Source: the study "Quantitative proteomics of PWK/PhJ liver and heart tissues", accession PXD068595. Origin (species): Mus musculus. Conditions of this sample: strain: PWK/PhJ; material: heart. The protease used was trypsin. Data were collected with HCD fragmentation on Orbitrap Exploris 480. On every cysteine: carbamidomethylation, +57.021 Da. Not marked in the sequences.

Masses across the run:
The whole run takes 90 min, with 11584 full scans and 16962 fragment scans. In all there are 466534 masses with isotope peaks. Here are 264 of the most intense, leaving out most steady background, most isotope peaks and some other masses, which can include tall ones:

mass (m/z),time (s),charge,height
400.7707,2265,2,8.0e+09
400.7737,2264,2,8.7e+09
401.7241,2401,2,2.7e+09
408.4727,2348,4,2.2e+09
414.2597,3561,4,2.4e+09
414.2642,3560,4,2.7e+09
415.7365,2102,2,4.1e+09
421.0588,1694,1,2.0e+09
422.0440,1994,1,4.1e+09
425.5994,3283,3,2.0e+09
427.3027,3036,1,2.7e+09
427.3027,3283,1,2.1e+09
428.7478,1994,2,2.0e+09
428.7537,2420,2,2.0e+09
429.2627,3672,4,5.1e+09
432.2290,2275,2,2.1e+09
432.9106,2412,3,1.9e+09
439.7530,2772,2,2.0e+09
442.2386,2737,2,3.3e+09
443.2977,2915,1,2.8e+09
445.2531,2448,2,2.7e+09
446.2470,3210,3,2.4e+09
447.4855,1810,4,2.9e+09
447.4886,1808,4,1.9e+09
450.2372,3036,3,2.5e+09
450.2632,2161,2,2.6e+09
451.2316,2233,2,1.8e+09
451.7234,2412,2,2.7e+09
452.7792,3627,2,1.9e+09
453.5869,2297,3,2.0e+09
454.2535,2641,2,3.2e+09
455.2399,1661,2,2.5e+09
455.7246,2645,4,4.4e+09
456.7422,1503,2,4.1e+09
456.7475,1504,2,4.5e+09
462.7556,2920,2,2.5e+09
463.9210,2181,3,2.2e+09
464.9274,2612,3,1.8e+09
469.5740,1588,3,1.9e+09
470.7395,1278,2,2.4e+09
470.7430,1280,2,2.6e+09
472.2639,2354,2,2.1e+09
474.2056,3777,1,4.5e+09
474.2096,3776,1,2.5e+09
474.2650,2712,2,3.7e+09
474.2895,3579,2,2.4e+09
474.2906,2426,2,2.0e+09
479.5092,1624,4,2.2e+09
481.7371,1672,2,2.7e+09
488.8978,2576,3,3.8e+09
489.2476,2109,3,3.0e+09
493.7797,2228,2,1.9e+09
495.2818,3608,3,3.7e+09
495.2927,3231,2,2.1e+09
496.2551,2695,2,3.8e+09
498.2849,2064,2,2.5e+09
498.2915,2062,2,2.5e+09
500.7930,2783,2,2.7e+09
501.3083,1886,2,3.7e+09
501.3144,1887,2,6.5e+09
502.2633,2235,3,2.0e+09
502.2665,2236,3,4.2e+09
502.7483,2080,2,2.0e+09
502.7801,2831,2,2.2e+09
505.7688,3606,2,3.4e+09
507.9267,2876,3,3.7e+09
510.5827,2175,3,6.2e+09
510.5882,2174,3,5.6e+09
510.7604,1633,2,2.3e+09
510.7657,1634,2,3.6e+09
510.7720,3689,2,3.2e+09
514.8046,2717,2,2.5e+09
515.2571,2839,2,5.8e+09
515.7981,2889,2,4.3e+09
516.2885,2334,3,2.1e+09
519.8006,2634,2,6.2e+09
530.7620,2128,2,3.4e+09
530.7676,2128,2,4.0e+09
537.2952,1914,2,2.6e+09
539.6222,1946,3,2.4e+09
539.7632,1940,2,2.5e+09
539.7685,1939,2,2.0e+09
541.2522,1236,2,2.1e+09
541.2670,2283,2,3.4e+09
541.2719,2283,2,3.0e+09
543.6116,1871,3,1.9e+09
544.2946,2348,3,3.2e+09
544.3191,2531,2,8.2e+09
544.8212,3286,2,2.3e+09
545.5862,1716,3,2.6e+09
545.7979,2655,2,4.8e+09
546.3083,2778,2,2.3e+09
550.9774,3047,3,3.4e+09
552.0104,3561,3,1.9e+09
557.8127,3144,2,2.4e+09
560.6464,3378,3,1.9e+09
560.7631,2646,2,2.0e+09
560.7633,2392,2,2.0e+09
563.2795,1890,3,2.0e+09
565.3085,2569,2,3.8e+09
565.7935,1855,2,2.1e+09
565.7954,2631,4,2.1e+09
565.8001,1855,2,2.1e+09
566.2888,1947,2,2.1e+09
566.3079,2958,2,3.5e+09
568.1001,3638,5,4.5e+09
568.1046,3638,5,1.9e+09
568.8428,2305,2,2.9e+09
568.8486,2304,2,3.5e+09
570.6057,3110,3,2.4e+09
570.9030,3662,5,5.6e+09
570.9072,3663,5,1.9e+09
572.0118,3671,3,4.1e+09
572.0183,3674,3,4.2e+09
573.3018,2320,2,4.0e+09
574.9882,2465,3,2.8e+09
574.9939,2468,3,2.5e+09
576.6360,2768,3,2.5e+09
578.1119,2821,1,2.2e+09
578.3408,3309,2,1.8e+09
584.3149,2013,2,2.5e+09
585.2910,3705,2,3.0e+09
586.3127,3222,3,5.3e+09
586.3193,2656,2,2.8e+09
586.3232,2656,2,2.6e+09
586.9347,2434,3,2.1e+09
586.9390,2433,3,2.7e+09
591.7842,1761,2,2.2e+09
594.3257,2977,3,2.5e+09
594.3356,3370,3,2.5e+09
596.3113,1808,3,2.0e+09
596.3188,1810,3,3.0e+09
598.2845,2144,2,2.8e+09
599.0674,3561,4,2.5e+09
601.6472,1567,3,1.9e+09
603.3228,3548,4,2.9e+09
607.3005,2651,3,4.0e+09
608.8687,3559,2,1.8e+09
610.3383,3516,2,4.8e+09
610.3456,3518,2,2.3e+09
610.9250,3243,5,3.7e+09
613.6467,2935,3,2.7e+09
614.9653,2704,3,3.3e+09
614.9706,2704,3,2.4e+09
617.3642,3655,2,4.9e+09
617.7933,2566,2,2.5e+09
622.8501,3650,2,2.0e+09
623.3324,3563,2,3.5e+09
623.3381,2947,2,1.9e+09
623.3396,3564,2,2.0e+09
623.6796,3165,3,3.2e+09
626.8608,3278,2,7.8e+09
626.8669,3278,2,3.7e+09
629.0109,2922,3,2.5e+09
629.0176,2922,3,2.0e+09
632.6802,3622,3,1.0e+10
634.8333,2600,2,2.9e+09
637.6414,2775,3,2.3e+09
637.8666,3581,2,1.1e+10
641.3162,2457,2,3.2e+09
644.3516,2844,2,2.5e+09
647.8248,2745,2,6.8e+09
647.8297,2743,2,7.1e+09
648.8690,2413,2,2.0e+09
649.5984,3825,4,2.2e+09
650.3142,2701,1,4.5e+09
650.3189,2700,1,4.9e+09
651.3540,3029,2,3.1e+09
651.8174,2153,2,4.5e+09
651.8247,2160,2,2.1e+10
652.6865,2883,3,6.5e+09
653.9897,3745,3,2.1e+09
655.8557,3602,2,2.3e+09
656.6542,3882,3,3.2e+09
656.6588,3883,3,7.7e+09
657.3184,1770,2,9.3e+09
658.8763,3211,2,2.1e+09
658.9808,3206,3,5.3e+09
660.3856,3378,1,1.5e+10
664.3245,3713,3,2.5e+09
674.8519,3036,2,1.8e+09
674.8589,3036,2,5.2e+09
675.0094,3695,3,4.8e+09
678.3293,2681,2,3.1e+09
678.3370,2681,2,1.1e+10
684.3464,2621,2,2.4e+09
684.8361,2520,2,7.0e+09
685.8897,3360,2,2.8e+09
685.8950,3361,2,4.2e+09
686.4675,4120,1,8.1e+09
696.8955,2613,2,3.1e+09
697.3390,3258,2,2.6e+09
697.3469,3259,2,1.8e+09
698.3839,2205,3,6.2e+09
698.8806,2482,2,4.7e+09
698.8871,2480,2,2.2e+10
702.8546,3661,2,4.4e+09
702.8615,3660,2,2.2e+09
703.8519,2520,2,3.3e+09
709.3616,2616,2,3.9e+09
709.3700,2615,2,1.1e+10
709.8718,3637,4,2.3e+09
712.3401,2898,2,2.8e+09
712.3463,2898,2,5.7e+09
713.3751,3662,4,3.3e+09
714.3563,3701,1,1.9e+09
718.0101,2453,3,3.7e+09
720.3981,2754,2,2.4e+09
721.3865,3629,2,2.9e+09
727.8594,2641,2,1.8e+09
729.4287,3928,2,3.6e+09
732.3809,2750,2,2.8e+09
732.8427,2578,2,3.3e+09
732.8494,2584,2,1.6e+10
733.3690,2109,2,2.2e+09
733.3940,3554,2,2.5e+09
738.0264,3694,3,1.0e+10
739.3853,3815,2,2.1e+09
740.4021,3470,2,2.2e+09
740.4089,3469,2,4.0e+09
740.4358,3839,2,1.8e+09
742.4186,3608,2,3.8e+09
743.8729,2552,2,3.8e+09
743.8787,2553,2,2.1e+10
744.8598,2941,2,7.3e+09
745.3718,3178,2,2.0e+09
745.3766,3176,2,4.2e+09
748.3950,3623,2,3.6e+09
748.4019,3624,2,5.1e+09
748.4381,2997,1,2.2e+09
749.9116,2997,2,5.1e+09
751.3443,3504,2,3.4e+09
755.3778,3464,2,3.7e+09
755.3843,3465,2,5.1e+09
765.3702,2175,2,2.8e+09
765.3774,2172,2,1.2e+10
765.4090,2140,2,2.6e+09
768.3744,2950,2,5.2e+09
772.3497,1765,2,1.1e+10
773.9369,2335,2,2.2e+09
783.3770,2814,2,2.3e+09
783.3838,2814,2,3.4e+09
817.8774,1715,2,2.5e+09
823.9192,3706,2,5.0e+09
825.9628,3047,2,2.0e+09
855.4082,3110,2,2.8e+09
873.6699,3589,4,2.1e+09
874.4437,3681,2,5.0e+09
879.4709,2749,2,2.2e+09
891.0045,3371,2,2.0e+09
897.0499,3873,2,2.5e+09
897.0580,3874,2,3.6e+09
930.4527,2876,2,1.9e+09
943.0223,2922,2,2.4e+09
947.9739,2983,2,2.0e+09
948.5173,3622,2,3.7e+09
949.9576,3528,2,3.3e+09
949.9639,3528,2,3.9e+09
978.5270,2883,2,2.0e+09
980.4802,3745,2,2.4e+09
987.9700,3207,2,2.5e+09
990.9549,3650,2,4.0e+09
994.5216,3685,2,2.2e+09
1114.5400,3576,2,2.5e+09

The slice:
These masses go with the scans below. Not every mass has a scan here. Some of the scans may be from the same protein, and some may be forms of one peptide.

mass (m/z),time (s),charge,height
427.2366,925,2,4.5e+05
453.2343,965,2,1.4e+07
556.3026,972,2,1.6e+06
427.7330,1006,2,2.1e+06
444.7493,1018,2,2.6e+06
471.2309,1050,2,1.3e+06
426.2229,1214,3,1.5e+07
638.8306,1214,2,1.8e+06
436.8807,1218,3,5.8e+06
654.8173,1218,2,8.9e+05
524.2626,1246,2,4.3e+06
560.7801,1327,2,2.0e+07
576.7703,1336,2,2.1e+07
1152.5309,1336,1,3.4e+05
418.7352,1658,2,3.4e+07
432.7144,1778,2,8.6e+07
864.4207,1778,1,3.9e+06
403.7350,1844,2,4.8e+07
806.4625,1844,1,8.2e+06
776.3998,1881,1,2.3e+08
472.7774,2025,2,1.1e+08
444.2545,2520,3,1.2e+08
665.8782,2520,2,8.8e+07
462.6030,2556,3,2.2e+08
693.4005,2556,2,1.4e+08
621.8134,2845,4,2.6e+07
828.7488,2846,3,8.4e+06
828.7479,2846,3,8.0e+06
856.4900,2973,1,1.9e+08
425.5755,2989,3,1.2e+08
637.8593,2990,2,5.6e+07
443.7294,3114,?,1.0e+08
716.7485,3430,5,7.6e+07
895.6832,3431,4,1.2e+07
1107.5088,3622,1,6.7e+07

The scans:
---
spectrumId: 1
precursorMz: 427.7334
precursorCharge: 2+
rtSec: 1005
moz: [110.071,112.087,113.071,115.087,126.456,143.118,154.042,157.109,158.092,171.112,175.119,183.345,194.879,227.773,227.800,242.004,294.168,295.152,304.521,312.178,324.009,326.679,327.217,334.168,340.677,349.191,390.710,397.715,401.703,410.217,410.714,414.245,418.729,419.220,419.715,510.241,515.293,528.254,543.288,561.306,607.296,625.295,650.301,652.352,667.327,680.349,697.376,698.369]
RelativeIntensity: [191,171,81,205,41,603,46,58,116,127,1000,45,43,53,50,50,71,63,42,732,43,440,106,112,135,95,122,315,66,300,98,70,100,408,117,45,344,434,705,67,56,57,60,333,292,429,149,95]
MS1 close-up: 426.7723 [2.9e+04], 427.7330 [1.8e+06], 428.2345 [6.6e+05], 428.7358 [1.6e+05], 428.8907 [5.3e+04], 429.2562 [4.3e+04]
Proposed peptide: GLRSEHR (98%)
From: Dihydrolipoyllysine-residue succinyltransferase component of 2-oxoglutarate dehydrogenase complex, mitochondrial (Dlst, Q9D2G2)
Peak labels:
175.119,y1
312.178,y2
528.254,y4
171.112,b2
327.217,b3
414.245,b4
543.288,b5
680.349,b6
340.677,b6++
157.109,y1-H2O
158.092,y1-NH3
294.168,y2-H2O
295.152,y2-NH3
510.241,y4-H2O
667.327,y5-NH3
334.168,y5-NH3++
390.710,y6-NH3++
143.118,a2
515.293,a5
652.352,a6
418.729,p-H2O++
419.220,p-NH3++
110.071,Imm-H
112.087,Imm-R-NH3

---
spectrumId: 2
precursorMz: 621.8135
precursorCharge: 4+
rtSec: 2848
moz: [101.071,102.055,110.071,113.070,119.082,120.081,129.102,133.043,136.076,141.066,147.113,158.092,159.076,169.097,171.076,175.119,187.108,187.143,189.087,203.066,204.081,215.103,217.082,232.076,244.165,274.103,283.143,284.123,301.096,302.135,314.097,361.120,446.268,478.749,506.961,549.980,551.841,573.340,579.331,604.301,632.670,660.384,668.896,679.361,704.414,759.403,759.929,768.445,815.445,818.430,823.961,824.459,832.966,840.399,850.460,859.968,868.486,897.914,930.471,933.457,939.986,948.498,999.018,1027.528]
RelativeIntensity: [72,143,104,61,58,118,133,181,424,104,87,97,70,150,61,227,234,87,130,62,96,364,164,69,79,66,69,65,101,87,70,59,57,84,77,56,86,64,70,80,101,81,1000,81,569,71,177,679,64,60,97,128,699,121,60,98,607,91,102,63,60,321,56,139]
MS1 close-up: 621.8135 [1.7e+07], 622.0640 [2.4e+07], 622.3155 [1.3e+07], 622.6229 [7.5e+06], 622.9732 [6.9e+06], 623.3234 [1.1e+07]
Proposed peptide: VDSEGTCAEQAPHFLLRPTSIR (99%)
From: Obscurin (Obscn, A2AAJ9)
Peak labels:
175.119,y1
573.340,y5
551.841,y9++
668.896,y11++
446.268,y11+++
704.414,y12++
768.445,y13++
832.966,y14++
868.486,y15++
579.331,y15+++
948.498,y16++
632.670,y16+++
999.018,y17++
1027.528,y18++
215.103,b2
302.135,b3
158.092,y1-NH3
660.384,y11-NH3++
759.929,y13-NH3++
823.961,y14-H2O++
824.459,y14-NH3++
859.968,y15-NH3++
939.986,y16-NH3++
284.123,b3-H2O
187.108,a2
141.066,GT-H2O internal
159.076,GT internal
169.097,AP internal
171.076,TS-H2O internal
189.087,TS internal
203.066,DS internal
204.081,CA-CO internal
217.082,SE internal
232.076,CA internal
274.103,SEG internal
361.120,CAE internal
101.071,Imm-Q
102.055,Imm-E
110.071,Imm-H
120.081,Imm-F
133.043,Imm-C(cam)

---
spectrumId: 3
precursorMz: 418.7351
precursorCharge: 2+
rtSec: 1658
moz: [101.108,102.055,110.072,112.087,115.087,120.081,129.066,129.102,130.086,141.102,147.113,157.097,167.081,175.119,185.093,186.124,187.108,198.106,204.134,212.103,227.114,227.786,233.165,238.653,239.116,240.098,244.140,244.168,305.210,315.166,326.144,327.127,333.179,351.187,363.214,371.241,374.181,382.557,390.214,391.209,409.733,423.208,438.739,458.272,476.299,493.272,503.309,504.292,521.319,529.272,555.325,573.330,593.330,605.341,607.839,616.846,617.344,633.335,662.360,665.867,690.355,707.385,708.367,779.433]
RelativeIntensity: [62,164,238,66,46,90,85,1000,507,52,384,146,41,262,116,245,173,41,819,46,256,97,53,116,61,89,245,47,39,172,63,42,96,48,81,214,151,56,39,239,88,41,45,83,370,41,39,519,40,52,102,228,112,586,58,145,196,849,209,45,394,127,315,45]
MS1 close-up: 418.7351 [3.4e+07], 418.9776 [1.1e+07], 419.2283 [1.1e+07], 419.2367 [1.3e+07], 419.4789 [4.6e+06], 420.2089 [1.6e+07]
Proposed peptide: SRFLEGK (98%)
From: NADH-ubiquinone oxidoreductase 75 kDa subunit, mitochondrial (Ndufs1, Q91VD9)
Peak labels:
147.113,y1
204.134,y2
333.179,y3
593.330,y5
244.140,b2
391.209,b3
504.292,b4
633.335,b5
690.355,b6
129.102,y1-H2O
130.086,y1-NH3
186.124,y2-H2O
187.108,y2-NH3
315.166,y3-H2O
227.114,b2-NH3
374.181,b3-NH3
363.214,a3
476.299,a4
605.341,a5
662.360,a6
409.733,p-H2O++
101.108,Imm-K
102.055,Imm-E
112.087,Imm-R-NH3
120.081,Imm-F

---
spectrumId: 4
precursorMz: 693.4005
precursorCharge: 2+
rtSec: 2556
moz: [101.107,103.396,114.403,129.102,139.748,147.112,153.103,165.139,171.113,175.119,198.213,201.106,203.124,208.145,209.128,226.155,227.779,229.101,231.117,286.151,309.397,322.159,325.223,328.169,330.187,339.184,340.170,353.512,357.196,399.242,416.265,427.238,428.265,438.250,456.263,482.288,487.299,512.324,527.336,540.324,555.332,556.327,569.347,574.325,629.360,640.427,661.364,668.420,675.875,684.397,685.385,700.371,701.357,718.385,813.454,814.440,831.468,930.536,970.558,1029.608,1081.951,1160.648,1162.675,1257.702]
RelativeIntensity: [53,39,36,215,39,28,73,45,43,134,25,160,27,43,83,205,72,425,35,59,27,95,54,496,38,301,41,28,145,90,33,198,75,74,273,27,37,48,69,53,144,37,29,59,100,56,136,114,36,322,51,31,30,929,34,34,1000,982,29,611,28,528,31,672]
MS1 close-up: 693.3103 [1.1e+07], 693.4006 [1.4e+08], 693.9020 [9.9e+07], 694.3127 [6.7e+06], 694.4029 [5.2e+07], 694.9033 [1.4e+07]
Proposed peptide: KPMVVLGSSALQR (99%)
From: NADH-ubiquinone oxidoreductase 75 kDa subunit, mitochondrial (Ndufs1, Q91VD9)
Peak labels:
175.119,y1
416.265,y3
487.299,y4
574.325,y5
661.364,y6
718.385,y7
831.468,y8
930.536,y9
1029.608,y10
1160.648,y11
1257.702,y12
629.360,y12++
226.155,b2
357.196,b3
456.263,b4
555.332,b5
668.420,b6
286.151,y2-NH3
399.242,y3-NH3
556.327,y5-H2O
700.371,y7-H2O
701.357,y7-NH3
813.454,y8-H2O
814.440,y8-NH3
208.145,b2-H2O
209.128,b2-NH3
339.184,b3-H2O
340.170,b3-NH3
438.250,b4-H2O
101.107,a1
527.336,a5
640.427,a6
684.397,p-H2O++
171.113,LG internal
201.106,PM-CO internal
229.101,PM internal
231.117,MV internal
328.169,PMV internal
330.187,MVV internal
427.238,PMVV internal
540.324,PMVVL internal

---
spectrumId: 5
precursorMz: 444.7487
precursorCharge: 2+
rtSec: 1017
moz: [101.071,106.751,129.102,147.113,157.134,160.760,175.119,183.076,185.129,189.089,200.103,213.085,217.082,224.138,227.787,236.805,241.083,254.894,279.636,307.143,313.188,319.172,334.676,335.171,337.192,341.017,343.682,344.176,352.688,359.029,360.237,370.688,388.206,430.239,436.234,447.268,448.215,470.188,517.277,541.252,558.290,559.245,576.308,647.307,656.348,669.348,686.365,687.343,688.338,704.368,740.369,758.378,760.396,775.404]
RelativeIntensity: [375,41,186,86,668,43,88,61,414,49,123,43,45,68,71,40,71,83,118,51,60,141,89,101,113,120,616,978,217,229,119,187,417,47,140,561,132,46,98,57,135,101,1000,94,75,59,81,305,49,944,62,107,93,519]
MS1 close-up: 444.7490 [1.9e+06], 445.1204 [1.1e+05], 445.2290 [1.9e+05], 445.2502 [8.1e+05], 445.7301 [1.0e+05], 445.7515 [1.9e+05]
Proposed peptide: LAQESGRK (99%)
From: Isocitrate dehydrogenase [NAD] subunit gamma 1, mitochondrial (Idh3g, P70404)
Peak labels:
147.113,y1
360.237,y3
447.268,y4
224.138,y4++
576.308,y5
704.368,y6
352.688,y6++
775.404,y7
388.206,y7++
185.129,b2
313.188,b3
129.102,y1-H2O
430.239,y4-NH3
686.365,y6-H2O
687.343,y6-NH3
343.682,y6-H2O++
344.176,y6-NH3++
758.378,y7-NH3
157.134,a2
436.234,p-NH3++
189.089,ES-CO internal
200.103,AQ internal
217.082,ES internal
101.071,Imm-Q

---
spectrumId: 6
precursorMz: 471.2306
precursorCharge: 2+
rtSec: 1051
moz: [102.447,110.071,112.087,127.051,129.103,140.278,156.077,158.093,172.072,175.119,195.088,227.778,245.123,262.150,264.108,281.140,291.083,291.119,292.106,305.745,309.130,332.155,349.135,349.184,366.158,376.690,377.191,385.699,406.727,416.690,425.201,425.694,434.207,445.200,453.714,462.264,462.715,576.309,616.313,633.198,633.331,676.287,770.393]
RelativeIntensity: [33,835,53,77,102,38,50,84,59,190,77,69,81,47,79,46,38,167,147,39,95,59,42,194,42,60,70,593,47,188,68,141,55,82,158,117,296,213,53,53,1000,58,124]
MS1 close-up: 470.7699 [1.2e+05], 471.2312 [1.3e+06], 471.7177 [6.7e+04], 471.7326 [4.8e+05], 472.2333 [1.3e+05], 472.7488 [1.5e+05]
Proposed peptide: GNHGNISSR (99%)
From: 3-ketoacyl-CoA thiolase B, peroxisomal (Acaa1b, Q8VCH0)
Peak labels:
175.119,y1
262.150,y2
349.184,y3
462.264,y4
576.309,y5
633.331,y6
770.393,y7
385.699,y7++
172.072,b2
309.130,b3
158.093,y1-NH3
245.123,y2-NH3
332.155,y3-NH3
376.690,y7-H2O++
434.207,y8-NH3++
291.119,b3-H2O
292.106,b3-NH3
281.140,a3
462.715,p-NH3++
195.088,HG internal
110.071,Imm-H
112.087,Imm-R-NH3

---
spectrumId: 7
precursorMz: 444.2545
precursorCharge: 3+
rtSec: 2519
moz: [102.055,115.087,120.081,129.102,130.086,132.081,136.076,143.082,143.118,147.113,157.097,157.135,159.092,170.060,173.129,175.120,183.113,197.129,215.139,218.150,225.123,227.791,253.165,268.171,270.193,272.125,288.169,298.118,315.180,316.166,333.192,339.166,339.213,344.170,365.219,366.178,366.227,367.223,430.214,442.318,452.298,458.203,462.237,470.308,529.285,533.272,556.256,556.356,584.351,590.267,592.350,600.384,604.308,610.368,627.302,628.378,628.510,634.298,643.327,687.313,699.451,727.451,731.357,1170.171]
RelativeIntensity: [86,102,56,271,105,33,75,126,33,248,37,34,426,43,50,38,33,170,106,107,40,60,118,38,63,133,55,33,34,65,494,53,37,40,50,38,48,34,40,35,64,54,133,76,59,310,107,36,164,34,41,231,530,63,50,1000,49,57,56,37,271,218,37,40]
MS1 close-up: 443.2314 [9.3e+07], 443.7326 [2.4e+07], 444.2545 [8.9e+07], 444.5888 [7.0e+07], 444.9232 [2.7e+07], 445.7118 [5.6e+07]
Proposed peptide: IRVTTGVAAEWK (99%)
From: NADH-ubiquinone oxidoreductase 75 kDa subunit, mitochondrial (Ndufs1, Q91VD9)
Peak labels:
147.113,y1
333.192,y2
462.237,y3
533.272,y4
604.308,y5
270.193,b2
470.308,b4
628.378,b6
727.451,b7
129.102,y1-H2O
130.086,y1-NH3
315.180,y2-H2O
316.166,y2-NH3
253.165,b2-NH3
452.298,b4-H2O
610.368,b6-H2O
600.384,a6
699.451,a7
115.087,AA-CO internal
143.082,AA internal
157.097,GV internal
272.125,AAE internal
458.203,AAEW internal
102.055,Imm-E
159.092,Imm-W

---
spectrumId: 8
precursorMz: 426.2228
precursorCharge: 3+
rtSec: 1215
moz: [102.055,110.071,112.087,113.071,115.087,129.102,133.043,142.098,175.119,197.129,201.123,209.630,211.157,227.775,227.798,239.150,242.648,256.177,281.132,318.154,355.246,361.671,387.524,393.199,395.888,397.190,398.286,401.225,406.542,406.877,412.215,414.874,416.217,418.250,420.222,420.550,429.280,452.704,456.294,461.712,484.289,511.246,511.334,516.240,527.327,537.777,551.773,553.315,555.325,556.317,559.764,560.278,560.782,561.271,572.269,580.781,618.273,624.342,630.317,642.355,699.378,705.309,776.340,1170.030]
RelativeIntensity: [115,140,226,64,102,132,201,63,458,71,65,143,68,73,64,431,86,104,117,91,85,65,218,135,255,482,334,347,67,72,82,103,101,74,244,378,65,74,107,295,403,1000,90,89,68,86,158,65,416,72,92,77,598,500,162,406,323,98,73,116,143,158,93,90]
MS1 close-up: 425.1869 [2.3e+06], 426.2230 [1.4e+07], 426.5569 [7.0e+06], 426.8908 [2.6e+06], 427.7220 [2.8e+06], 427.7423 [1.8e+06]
Proposed peptide: VRVEASGCSRR (99%)
From: Obscurin (Obscn, A2AAJ9)
Peak labels:
175.119,y1
418.250,y3
209.630,y3++
318.154,y5++
361.671,y6++
397.190,y7++
461.712,y8++
511.246,y9++
393.199,y10+++
256.177,b2
355.246,b3
484.289,b4
242.648,b4++
555.325,b5
642.355,b6
699.378,b7
551.773,b10++
401.225,y3-NH3
560.278,y4-H2O
281.132,y4-NH3++
618.273,y5-NH3
705.309,y6-NH3
776.340,y7-NH3
452.704,y8-H2O++
580.781,y10-NH3++
239.150,b2-NH3
624.342,b6-H2O
456.294,a4
527.327,a5
420.222,p-H2O+++
420.550,p-NH3+++
102.055,Imm-E
112.087,Imm-R-NH3
133.043,Imm-C(cam)

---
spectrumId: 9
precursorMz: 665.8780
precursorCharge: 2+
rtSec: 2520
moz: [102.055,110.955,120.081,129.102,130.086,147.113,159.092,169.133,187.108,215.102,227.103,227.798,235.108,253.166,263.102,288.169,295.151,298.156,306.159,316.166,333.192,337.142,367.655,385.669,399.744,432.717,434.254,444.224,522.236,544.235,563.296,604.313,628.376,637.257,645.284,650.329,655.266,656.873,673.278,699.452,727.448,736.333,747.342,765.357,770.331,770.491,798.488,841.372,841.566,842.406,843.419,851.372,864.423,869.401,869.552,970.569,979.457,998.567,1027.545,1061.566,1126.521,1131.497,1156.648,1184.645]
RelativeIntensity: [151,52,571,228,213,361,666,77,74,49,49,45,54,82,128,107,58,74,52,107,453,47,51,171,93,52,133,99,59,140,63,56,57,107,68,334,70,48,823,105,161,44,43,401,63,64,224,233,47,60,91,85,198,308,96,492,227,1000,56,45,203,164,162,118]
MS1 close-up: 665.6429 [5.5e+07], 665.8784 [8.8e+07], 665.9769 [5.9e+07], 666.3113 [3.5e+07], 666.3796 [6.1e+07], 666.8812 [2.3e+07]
The same neutral mass as scan 7, in a different charge state and at about the same time. Recurring here: scan 7's b6, b7, y1, y2 and y5.
Proposed peptide: IRVTTGVAAEWK (99%)
From: NADH-ubiquinone oxidoreductase 75 kDa subunit, mitochondrial (Ndufs1, Q91VD9)
Peak labels:
147.113,y1
333.192,y2
604.313,y5
1061.566,y10
628.376,b6
727.448,b7
798.488,b8
399.744,b8++
998.567,b10
1184.645,b11
129.102,y1-H2O
130.086,y1-NH3
316.166,y2-NH3
444.224,y3-H2O
253.166,b2-NH3
699.452,a7
770.491,a8
970.569,a10
1156.648,a11
656.873,p-H2O++
102.055,Imm-E
159.092,Imm-W
Likely interfering peptide: EREEEPVFDVDSEMRK (3+), giving y3 434.254, b4 544.235, y4 563.296, y5 650.329, b5 673.278, y6 765.357, b6 770.331, y7 864.423, b7 869.401, y8 979.457, y9 1126.521, b9 1131.497

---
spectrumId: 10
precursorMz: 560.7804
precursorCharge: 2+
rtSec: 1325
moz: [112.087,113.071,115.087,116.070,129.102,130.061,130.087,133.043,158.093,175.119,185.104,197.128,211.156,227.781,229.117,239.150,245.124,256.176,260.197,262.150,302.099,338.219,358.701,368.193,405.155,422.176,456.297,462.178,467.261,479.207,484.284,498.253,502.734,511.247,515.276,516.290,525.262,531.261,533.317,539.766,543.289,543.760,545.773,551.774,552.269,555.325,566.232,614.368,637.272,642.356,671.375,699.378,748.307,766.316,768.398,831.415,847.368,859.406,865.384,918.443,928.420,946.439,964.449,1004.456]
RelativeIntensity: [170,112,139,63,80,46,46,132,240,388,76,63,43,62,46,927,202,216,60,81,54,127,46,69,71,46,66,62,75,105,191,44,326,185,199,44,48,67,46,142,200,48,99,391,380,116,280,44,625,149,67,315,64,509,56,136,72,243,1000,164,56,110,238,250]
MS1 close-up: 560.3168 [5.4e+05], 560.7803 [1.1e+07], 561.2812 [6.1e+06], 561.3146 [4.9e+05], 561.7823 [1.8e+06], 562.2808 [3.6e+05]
Relative to scan 8, the neutral mass is about 156.10 Da lighter. Recurring here: that scan's b2, b4, b5, b6, b7 and y1. Shifted by that mass: that scan's y3 to 262.150 (y2 here).
Proposed peptide: VRVEASGCSR (99%)
From: Obscurin (Obscn, A2AAJ9)
Peak labels:
175.119,y1
262.150,y2
422.176,y3
479.207,y4
566.232,y5
637.272,y6
766.316,y7
865.384,y8
511.247,y9++
256.176,b2
484.284,b4
555.325,b5
642.356,b6
699.378,b7
859.406,b8
946.439,b9
158.093,y1-NH3
245.124,y2-NH3
405.155,y3-NH3
462.178,y4-NH3
748.307,y7-H2O
847.368,y8-H2O
1004.456,y9-NH3
502.734,y9-NH3++
239.150,b2-NH3
338.219,b3-NH3
467.261,b4-NH3
928.420,b9-H2O
831.415,a8
918.443,a9
551.774,p-H2O++
552.269,p-NH3++
229.117,VE internal
112.087,Imm-R-NH3
133.043,Imm-C(cam)

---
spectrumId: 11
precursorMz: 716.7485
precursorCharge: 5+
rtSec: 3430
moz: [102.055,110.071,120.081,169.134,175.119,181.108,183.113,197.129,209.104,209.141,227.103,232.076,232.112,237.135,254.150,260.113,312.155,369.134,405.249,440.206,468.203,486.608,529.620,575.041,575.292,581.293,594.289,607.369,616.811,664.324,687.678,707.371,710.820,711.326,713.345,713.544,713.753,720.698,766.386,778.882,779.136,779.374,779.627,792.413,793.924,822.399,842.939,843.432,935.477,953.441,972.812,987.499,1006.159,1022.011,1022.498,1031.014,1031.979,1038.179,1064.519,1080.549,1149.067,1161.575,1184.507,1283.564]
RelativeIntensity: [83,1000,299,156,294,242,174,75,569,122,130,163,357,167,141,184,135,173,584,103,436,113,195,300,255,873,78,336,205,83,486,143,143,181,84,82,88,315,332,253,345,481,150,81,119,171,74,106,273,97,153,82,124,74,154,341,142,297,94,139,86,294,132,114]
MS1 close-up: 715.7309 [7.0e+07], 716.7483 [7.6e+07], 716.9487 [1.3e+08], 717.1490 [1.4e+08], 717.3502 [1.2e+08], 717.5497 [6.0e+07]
Proposed peptide: HACVPVDFEEVHVSSNADEEDIRNAIMAIRR (90%)
From: Isocitrate dehydrogenase [NAD] subunit gamma 1, mitochondrial (Idh3g, P70404)
Peak labels:
175.119,y1
607.369,y10++
405.249,y10+++
486.608,y12+++
793.924,y13++
529.620,y13+++
987.499,y17++
1031.014,y18++
687.678,y18+++
1080.549,y19++
720.698,y19+++
1149.067,y20++
766.386,y20+++
972.812,y25+++
1038.179,y27+++
209.104,b2
369.134,b3
468.203,b4
664.324,b6
1184.507,b10
1283.564,b11
710.820,b12++
1022.011,y18-H2O++
1022.498,y18-NH3++
181.108,a2
440.206,a4
713.345,p-NH3^5
169.134,VP-CO internal
197.129,VP internal
209.141,VH-CO internal
232.076,AC internal
237.135,VH internal
312.155,PVD internal
102.055,Imm-E
110.071,Imm-H
120.081,Imm-F
711.326,b12++ 13C
713.544,p-NH3^5 13C
Likely interfering peptide: LSAPELDIDANFK (2+), giving y5 594.289, y6 707.371, y7 822.399, y10 1161.575

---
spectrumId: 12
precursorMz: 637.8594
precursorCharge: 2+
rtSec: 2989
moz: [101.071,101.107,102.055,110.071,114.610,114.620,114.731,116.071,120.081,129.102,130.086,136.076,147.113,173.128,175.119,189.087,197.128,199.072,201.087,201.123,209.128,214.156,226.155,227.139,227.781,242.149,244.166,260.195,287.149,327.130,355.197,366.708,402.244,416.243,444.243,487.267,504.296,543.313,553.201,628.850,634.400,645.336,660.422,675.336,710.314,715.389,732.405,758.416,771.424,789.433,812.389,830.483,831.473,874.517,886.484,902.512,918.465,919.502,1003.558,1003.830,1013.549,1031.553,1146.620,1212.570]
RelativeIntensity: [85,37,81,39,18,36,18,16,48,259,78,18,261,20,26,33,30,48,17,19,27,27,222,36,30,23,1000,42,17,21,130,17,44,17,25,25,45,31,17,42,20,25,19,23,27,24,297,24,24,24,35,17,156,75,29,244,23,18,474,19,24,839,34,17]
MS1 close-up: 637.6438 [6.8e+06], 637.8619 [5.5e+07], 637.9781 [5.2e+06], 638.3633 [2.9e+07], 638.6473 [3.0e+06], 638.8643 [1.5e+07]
Proposed peptide: LSFRLDVAEPK (99%)
From: Obscurin (Obscn, A2AAJ9)
Peak labels:
147.113,y1
244.166,y2
444.243,y4
543.313,y5
771.424,y7
201.123,b2
504.296,b4
732.405,b6
366.708,b6++
831.473,b7
416.243,b7++
902.512,b8
1031.553,b9
129.102,y1-H2O
130.086,y1-NH3
226.155,y2-H2O
227.139,y2-NH3
355.197,y3-H2O
487.267,b4-NH3
1013.549,b9-H2O
173.128,a2
874.517,a8
1003.558,a9
628.850,p-H2O++
201.087,AE internal
101.107,Imm-K
102.055,Imm-E
120.081,Imm-F

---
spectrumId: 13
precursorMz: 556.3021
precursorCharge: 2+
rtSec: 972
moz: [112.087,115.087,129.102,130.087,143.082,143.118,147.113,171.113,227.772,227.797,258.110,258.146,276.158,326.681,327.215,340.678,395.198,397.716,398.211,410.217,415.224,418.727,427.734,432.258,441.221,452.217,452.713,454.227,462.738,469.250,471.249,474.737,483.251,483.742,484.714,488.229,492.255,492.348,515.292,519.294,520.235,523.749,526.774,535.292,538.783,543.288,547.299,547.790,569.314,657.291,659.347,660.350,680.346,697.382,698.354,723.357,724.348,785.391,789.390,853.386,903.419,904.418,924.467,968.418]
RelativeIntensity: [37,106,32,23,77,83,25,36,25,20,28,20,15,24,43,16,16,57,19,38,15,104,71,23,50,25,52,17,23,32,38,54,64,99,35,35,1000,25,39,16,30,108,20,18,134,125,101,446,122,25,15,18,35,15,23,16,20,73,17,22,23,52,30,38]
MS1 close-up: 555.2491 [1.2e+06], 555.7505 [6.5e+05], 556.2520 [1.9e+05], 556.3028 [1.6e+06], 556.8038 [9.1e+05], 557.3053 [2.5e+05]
Against scan 1, the neutral mass is about 257.14 Da heavier. Recurring here: scan 1's b2, b3, b5, b6 and b6++. Moved by the same mass: that scan's y1 to 432.258 (y3 here), y2 to 569.314 (y4 here), y4 to 785.391 (y6 here).
Proposed peptide: GLRSEHREK (99%)
From: Dihydrolipoyllysine-residue succinyltransferase component of 2-oxoglutarate dehydrogenase complex, mitochondrial (Dlst, Q9D2G2)
Peak labels:
147.113,y1
276.158,y2
432.258,y3
569.314,y4
698.354,y5
785.391,y6
471.249,y7++
171.113,b2
327.215,b3
543.288,b5
680.346,b6
340.678,b6++
418.727,b7++
483.251,b8++
129.102,y1-H2O
130.087,y1-NH3
258.146,y2-H2O
415.224,y3-NH3
924.467,y7-NH3
462.738,y7-NH3++
410.217,b7-NH3++
474.737,b8-NH3++
143.118,a2
515.292,a5
547.299,p-H2O++
547.790,p-NH3++
112.087,Imm-R-NH3

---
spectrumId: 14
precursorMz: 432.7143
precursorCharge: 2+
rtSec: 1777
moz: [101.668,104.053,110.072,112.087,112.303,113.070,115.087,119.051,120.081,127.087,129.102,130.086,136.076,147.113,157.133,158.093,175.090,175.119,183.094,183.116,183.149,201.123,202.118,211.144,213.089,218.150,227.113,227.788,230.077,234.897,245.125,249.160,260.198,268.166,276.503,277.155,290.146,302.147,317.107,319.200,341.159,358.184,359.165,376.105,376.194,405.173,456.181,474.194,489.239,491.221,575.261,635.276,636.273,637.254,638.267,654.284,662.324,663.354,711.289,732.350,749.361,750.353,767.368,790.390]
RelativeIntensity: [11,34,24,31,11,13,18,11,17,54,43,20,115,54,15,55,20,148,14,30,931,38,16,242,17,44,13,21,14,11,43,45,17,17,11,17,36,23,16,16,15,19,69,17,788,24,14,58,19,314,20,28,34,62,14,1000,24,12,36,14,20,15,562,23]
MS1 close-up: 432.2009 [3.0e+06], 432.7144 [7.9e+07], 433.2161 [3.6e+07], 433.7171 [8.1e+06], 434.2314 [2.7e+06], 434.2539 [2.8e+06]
Proposed peptide: PLYDGGSR (90%)
Peak labels:
175.119,y1
376.194,y4
491.221,y5
654.284,y6
767.368,y7
211.144,b2
489.239,b4
158.093,y1-NH3
245.125,y2-NH3
302.147,y3-NH3
358.184,y4-H2O
359.165,y4-NH3
474.194,y5-NH3
636.273,y6-H2O
637.254,y6-NH3
749.361,y7-H2O
183.149,a2
230.077,DGG internal
249.160,LY-CO internal
277.155,LY internal
317.107,DGGS internal
112.087,Imm-R-NH3
136.076,Imm-Y

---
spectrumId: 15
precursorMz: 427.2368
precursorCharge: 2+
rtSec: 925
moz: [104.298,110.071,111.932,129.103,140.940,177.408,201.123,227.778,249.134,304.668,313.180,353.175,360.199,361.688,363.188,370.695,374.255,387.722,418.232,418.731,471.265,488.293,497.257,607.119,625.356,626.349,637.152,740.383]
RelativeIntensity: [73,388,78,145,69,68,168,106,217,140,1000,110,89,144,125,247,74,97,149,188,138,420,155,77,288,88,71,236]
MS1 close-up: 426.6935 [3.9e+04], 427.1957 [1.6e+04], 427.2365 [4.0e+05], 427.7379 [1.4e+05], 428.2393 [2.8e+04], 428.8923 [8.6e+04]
Proposed peptide: LDHNRAK (95%)
From: Malate dehydrogenase, cytoplasmic (Mdh1, P14152)
Peak labels:
374.255,y3
488.293,y4
625.356,y5
313.180,y5++
740.383,y6
370.695,y6++
129.103,y1-H2O
471.265,y4-NH3
304.668,y5-NH3++
361.688,y6-H2O++
201.123,a2
418.232,p-H2O++
110.071,Imm-H

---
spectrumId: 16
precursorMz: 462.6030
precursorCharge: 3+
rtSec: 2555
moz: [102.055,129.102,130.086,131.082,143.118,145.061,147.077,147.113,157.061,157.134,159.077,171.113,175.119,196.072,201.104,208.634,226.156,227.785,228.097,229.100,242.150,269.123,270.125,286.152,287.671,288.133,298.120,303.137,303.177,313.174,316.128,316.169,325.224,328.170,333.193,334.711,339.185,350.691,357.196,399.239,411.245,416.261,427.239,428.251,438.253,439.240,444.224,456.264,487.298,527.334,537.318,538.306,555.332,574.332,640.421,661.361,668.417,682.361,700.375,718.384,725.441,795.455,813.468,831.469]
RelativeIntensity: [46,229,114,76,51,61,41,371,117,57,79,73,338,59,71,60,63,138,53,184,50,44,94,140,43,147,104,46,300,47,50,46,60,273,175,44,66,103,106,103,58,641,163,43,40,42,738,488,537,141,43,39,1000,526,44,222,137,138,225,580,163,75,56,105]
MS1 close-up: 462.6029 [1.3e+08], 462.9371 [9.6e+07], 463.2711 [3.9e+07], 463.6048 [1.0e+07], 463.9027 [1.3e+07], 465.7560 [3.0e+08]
Same neutral mass as scan 4, at another charge and at about the same time. Shared peaks include that scan's b6, y1, y3, y4, y5, y6, y7 and y8.
Proposed peptide: KPMVVLGSSALQR (99%)
From: NADH-ubiquinone oxidoreductase 75 kDa subunit, mitochondrial (Ndufs1, Q91VD9)
Peak labels:
175.119,y1
303.177,y2
416.261,y3
208.634,y3++
487.298,y4
574.332,y5
287.671,y5++
661.361,y6
718.384,y7
831.469,y8
226.156,b2
357.196,b3
456.264,b4
555.332,b5
668.417,b6
334.711,b6++
725.441,b7
286.152,y2-NH3
399.239,y3-NH3
700.375,y7-H2O
350.691,y7-H2O++
339.185,b3-H2O
438.253,b4-H2O
439.240,b4-NH3
537.318,b5-H2O
538.306,b5-NH3
527.334,a5
640.421,a6
131.082,SA-CO internal
143.118,LG-CO internal
145.061,GS internal
159.077,SA internal
171.113,LG internal
201.104,PM-CO internal
229.100,PM internal
242.150,LQ internal
328.170,PMV internal
427.239,PMVV internal

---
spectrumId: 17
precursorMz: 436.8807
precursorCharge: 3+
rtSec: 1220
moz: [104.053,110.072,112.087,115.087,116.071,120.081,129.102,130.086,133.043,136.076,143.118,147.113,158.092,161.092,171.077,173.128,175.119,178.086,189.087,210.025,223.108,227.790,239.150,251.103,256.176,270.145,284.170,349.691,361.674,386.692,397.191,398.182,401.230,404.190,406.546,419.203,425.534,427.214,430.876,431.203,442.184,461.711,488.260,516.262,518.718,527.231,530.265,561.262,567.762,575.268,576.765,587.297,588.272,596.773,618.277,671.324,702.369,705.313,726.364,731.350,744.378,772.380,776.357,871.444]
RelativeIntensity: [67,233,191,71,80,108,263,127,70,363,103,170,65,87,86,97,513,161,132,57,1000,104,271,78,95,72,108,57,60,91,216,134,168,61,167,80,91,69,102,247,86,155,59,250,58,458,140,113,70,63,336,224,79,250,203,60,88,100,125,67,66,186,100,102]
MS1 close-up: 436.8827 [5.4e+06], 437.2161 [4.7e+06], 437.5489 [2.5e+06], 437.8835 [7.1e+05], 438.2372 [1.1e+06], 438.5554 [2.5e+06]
Proposed peptide: VRMEASGCSRR (99%)
From: Obscurin (Obscn, A2AAJ9)
Peak labels:
175.119,y1
361.674,y6++
397.191,y7++
461.711,y8++
527.231,y9++
256.176,b2
516.262,b4
587.297,b5
731.350,b7
567.762,b10++
158.092,y1-NH3
401.230,y3-NH3
561.262,y4-NH3
618.277,y5-NH3
705.313,y6-NH3
776.357,y7-NH3
518.718,y9-NH3++
596.773,y10-NH3++
239.150,b2-NH3
120.081,b2-NH3++
430.876,p-H2O+++
431.203,p-NH3+++
104.053,Imm-M
112.087,Imm-R-NH3
133.043,Imm-C(cam)

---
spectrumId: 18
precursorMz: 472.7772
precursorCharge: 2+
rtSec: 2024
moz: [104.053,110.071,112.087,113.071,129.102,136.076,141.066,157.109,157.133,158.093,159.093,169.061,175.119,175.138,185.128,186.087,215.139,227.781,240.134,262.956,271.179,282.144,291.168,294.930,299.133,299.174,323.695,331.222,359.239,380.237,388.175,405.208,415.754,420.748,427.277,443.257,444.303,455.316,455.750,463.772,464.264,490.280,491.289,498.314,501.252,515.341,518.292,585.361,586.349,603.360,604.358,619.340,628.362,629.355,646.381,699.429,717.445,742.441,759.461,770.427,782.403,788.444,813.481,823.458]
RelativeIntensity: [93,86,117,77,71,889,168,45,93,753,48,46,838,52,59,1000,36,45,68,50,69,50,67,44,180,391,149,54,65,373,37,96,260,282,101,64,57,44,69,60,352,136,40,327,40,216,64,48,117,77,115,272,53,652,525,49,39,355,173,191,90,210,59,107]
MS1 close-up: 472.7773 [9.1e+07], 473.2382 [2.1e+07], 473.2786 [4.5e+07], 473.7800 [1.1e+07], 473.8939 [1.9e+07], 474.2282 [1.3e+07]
Proposed peptide: NAIMAIRR (99%)
From: Isocitrate dehydrogenase [NAD] subunit gamma 1, mitochondrial (Idh3g, P70404) (or a close relative)
Peak labels:
175.119,y1
331.222,y2
444.303,y3
515.341,y4
646.381,y5
323.695,y5++
759.461,y6
380.237,y6++
415.754,y7++
186.087,b2
299.174,b3
501.252,b5
770.427,b7
157.109,y1-H2O
427.277,y3-NH3
498.314,y4-NH3
629.355,y5-NH3
742.441,y6-NH3
813.481,y7-NH3
169.061,b2-NH3
282.144,b3-NH3
158.093,a2
271.179,a3
463.772,p-H2O++
464.264,p-NH3++
157.133,AI-CO internal
185.128,AI internal
104.053,Imm-M
112.087,Imm-R-NH3
Likely interfering peptide: YYTLNGSK (2+), giving y3 291.168, y4 405.208, y5 518.292, y6 619.340, y7 782.403

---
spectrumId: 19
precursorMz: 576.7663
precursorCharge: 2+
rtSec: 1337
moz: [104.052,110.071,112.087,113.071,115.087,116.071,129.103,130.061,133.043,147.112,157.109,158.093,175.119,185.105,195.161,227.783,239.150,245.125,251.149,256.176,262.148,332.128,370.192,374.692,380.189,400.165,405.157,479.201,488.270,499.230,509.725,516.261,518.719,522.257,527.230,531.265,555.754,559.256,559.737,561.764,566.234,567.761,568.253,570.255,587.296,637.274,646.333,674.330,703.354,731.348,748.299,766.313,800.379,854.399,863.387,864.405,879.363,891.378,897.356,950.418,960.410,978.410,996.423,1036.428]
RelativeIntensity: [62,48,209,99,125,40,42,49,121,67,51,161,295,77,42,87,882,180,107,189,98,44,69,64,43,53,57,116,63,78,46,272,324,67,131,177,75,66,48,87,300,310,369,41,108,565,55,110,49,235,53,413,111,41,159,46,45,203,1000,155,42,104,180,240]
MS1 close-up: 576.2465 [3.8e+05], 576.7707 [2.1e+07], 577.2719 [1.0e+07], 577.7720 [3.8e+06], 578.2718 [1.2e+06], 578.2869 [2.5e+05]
Compared with scan 17, this peptide measures about 156.10 Da lighter. Recurring here: that scan's b2, b4, b5, b7 and y1.
Proposed peptide: VRMEASGCSR (99%)
From: Obscurin (Obscn, A2AAJ9)
Peak labels:
175.119,y1
262.148,y2
479.201,y4
566.234,y5
637.274,y6
766.313,y7
897.356,y8
527.230,y9++
256.176,b2
516.261,b4
587.296,b5
674.330,b6
731.348,b7
891.378,b8
978.410,b9
157.109,y1-H2O
158.093,y1-NH3
245.125,y2-NH3
405.157,y3-NH3
748.299,y7-H2O
1036.428,y9-NH3
518.719,y9-NH3++
239.150,b2-NH3
370.192,b3-NH3
499.230,b4-NH3
646.333,a6
703.354,a7
863.387,a8
950.418,a9
567.761,p-H2O++
568.253,p-NH3++
332.128,MEA internal
104.052,Imm-M
112.087,Imm-R-NH3
133.043,Imm-C(cam)

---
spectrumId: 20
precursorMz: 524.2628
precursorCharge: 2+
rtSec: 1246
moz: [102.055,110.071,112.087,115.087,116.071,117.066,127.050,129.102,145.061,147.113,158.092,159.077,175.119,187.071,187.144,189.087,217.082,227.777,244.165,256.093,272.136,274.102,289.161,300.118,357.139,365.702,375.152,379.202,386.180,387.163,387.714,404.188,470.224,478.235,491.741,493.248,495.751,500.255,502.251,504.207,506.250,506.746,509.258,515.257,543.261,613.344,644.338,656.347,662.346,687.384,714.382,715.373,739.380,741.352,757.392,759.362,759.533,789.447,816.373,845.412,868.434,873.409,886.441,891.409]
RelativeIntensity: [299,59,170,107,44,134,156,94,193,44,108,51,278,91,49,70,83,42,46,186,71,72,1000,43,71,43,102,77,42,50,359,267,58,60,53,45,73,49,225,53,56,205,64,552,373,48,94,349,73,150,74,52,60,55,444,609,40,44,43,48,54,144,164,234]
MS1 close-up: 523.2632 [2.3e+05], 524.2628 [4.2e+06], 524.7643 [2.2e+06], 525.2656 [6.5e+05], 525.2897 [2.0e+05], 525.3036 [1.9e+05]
Proposed peptide: GSETLRDGGR (99%)
From: Obscurin (Obscn, A2AAJ9)
Peak labels:
175.119,y1
289.161,y3
404.188,y4
387.714,y7++
495.751,y9++
145.061,b2
274.102,b3
375.152,b4
644.338,b6
759.362,b7
873.409,b9
158.092,y1-NH3
272.136,y3-NH3
386.180,y4-H2O
387.163,y4-NH3
543.261,y5-NH3
656.347,y6-NH3
757.392,y7-NH3
379.202,y7-NH3++
886.441,y8-NH3
127.050,b2-H2O
256.093,b3-H2O
357.139,b4-H2O
470.224,b5-H2O
741.352,b7-H2O
117.066,a2
845.412,a9
515.257,p-H2O++
189.087,SE-CO internal
217.082,SE internal
102.055,Imm-E
112.087,Imm-R-NH3

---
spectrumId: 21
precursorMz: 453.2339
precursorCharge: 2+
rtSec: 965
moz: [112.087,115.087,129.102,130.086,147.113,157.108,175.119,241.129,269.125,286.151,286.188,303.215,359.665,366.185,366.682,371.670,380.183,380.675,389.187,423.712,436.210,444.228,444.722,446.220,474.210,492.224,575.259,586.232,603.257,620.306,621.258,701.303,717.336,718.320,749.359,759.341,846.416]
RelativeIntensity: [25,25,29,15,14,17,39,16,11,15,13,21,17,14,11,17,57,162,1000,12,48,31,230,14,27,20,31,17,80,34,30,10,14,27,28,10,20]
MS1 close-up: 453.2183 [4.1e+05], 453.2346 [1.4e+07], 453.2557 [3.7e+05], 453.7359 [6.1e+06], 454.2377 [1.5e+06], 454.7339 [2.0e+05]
Proposed peptide: REGMERK (99%)
From: Malate dehydrogenase, cytoplasmic (Mdh1, P14152)
Peak labels:
147.113,y1
303.215,y2
749.359,y6
286.151,b2
474.210,b4
603.257,b5
380.183,b6++
129.102,y1-H2O
130.086,y1-NH3
286.188,y2-NH3
269.125,b2-NH3
586.232,b5-NH3
371.670,b6-NH3++
446.220,a4
575.259,a5
444.228,p-H2O++
444.722,p-NH3++
112.087,Imm-R-NH3

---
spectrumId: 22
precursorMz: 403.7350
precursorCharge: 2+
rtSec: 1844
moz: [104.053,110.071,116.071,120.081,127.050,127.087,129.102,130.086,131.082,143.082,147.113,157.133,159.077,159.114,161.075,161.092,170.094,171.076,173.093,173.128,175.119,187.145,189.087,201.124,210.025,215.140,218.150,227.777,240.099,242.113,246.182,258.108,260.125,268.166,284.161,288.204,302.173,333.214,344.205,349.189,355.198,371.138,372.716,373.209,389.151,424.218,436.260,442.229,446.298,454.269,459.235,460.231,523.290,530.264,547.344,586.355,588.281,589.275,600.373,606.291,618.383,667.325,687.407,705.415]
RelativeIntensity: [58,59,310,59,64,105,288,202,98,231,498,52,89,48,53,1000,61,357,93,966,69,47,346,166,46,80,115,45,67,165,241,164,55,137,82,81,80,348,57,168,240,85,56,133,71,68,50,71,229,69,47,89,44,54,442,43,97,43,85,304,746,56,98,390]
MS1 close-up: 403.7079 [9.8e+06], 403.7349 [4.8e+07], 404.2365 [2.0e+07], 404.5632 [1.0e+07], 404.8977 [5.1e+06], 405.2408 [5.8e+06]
Proposed peptide: TSATLSVK (99%)
From: Obscurin (Obscn, A2AAJ9)
Peak labels:
147.113,y1
246.182,y2
333.214,y3
446.298,y4
547.344,y5
618.383,y6
705.415,y7
189.087,b2
260.125,b3
129.102,y1-H2O
130.086,y1-NH3
215.140,y4-NH3++
600.373,y6-H2O
687.407,y7-H2O
344.205,y7-H2O++
171.076,b2-H2O
242.113,b3-H2O
161.092,a2
131.082,SA-CO internal
159.077,SA internal
173.093,AT internal
173.128,LS-CO internal
201.124,LS internal
284.161,TLS-H2O internal
302.173,TLS internal
373.209,SATL internal

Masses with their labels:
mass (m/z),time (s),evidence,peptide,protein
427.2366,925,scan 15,LDHNRAK,Mdh1
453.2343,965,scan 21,REGMERK,Mdh1
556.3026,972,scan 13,GLRSEHREK,Dlst
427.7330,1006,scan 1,GLRSEHR,Dlst
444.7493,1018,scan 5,LAQESGRK,Idh3g
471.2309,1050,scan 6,GNHGNISSR,Acaa1b
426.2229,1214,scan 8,VRVEASGCSRR,Obscn
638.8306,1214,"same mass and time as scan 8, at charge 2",VRVEASGCSRR,Obscn
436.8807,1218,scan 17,VRMEASGCSRR,Obscn
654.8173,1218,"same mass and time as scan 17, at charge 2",VRMEASGCSRR,Obscn
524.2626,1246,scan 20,GSETLRDGGR,Obscn
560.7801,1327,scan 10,VRVEASGCSR,Obscn
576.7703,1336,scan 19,VRMEASGCSR,Obscn
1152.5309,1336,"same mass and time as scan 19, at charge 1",VRMEASGCSR,Obscn
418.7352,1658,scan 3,SRFLEGK,Ndufs1
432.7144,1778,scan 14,PLYDGGSR,-
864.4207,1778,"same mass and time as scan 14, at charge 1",PLYDGGSR,-
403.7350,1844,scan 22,TSATLSVK,Obscn
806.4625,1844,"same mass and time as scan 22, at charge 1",TSATLSVK,Obscn
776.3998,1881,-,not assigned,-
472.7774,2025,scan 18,NAIMAIRR,Idh3g (or a close relative)
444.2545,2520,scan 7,IRVTTGVAAEWK,Ndufs1
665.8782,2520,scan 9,IRVTTGVAAEWK,Ndufs1
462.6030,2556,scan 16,KPMVVLGSSALQR,Ndufs1
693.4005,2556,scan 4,KPMVVLGSSALQR,Ndufs1
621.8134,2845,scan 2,VDSEGTCAEQAPHFLLRPTSIR,Obscn
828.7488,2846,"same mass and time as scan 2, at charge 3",VDSEGTCAEQAPHFLLRPTSIR,Obscn
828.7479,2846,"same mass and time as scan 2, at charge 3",VDSEGTCAEQAPHFLLRPTSIR,Obscn
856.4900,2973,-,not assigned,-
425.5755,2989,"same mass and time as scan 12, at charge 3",LSFRLDVAEPK,Obscn
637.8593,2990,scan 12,LSFRLDVAEPK,Obscn
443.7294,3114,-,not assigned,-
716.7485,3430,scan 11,HACVPVDFEEVHVSSNADEEDIRNAIMAIRR,Idh3g
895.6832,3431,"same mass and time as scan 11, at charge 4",HACVPVDFEEVHVSSNADEEDIRNAIMAIRR,Idh3g
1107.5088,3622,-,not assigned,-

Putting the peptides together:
- Scans 1 and 13: 2 peptides of Dihydrolipoyllysine-residue succinyltransferase component of 2-oxoglutarate dehydrogenase complex, mitochondrial (Dlst, Q9D2G2). These scans cover residues 219-227 of its 454 residues.
- Scans 2, 8, 10, 12, 17, 19, 20 and 22: 8 peptides of Obscurin (Obscn, A2AAJ9). These scans cover residues 98-119, 909-919, 942-952, 1461-1471, 4120-4127 and 4165-4174 of its 8886 residues.
- Scans 3, 4, 7, 9 and 16: 3 peptides of NADH-ubiquinone oxidoreductase 75 kDa subunit, mitochondrial (Ndufs1, Q91VD9). These scans cover residues 151-157, 471-483 and 500-511 of its 727 residues.
- Scans 5, 11 and 18: 3 peptides of Isocitrate dehydrogenase [NAD] subunit gamma 1, mitochondrial (Idh3g, P70404). These scans cover residues 79-109 and 207-214 of its 393 residues. 1 of the peptides could also come from a close relative.
- Scans 15 and 21: 2 peptides of Malate dehydrogenase, cytoplasmic (Mdh1, P14152). These scans cover residues 93-99 and 158-164 of its 334 residues.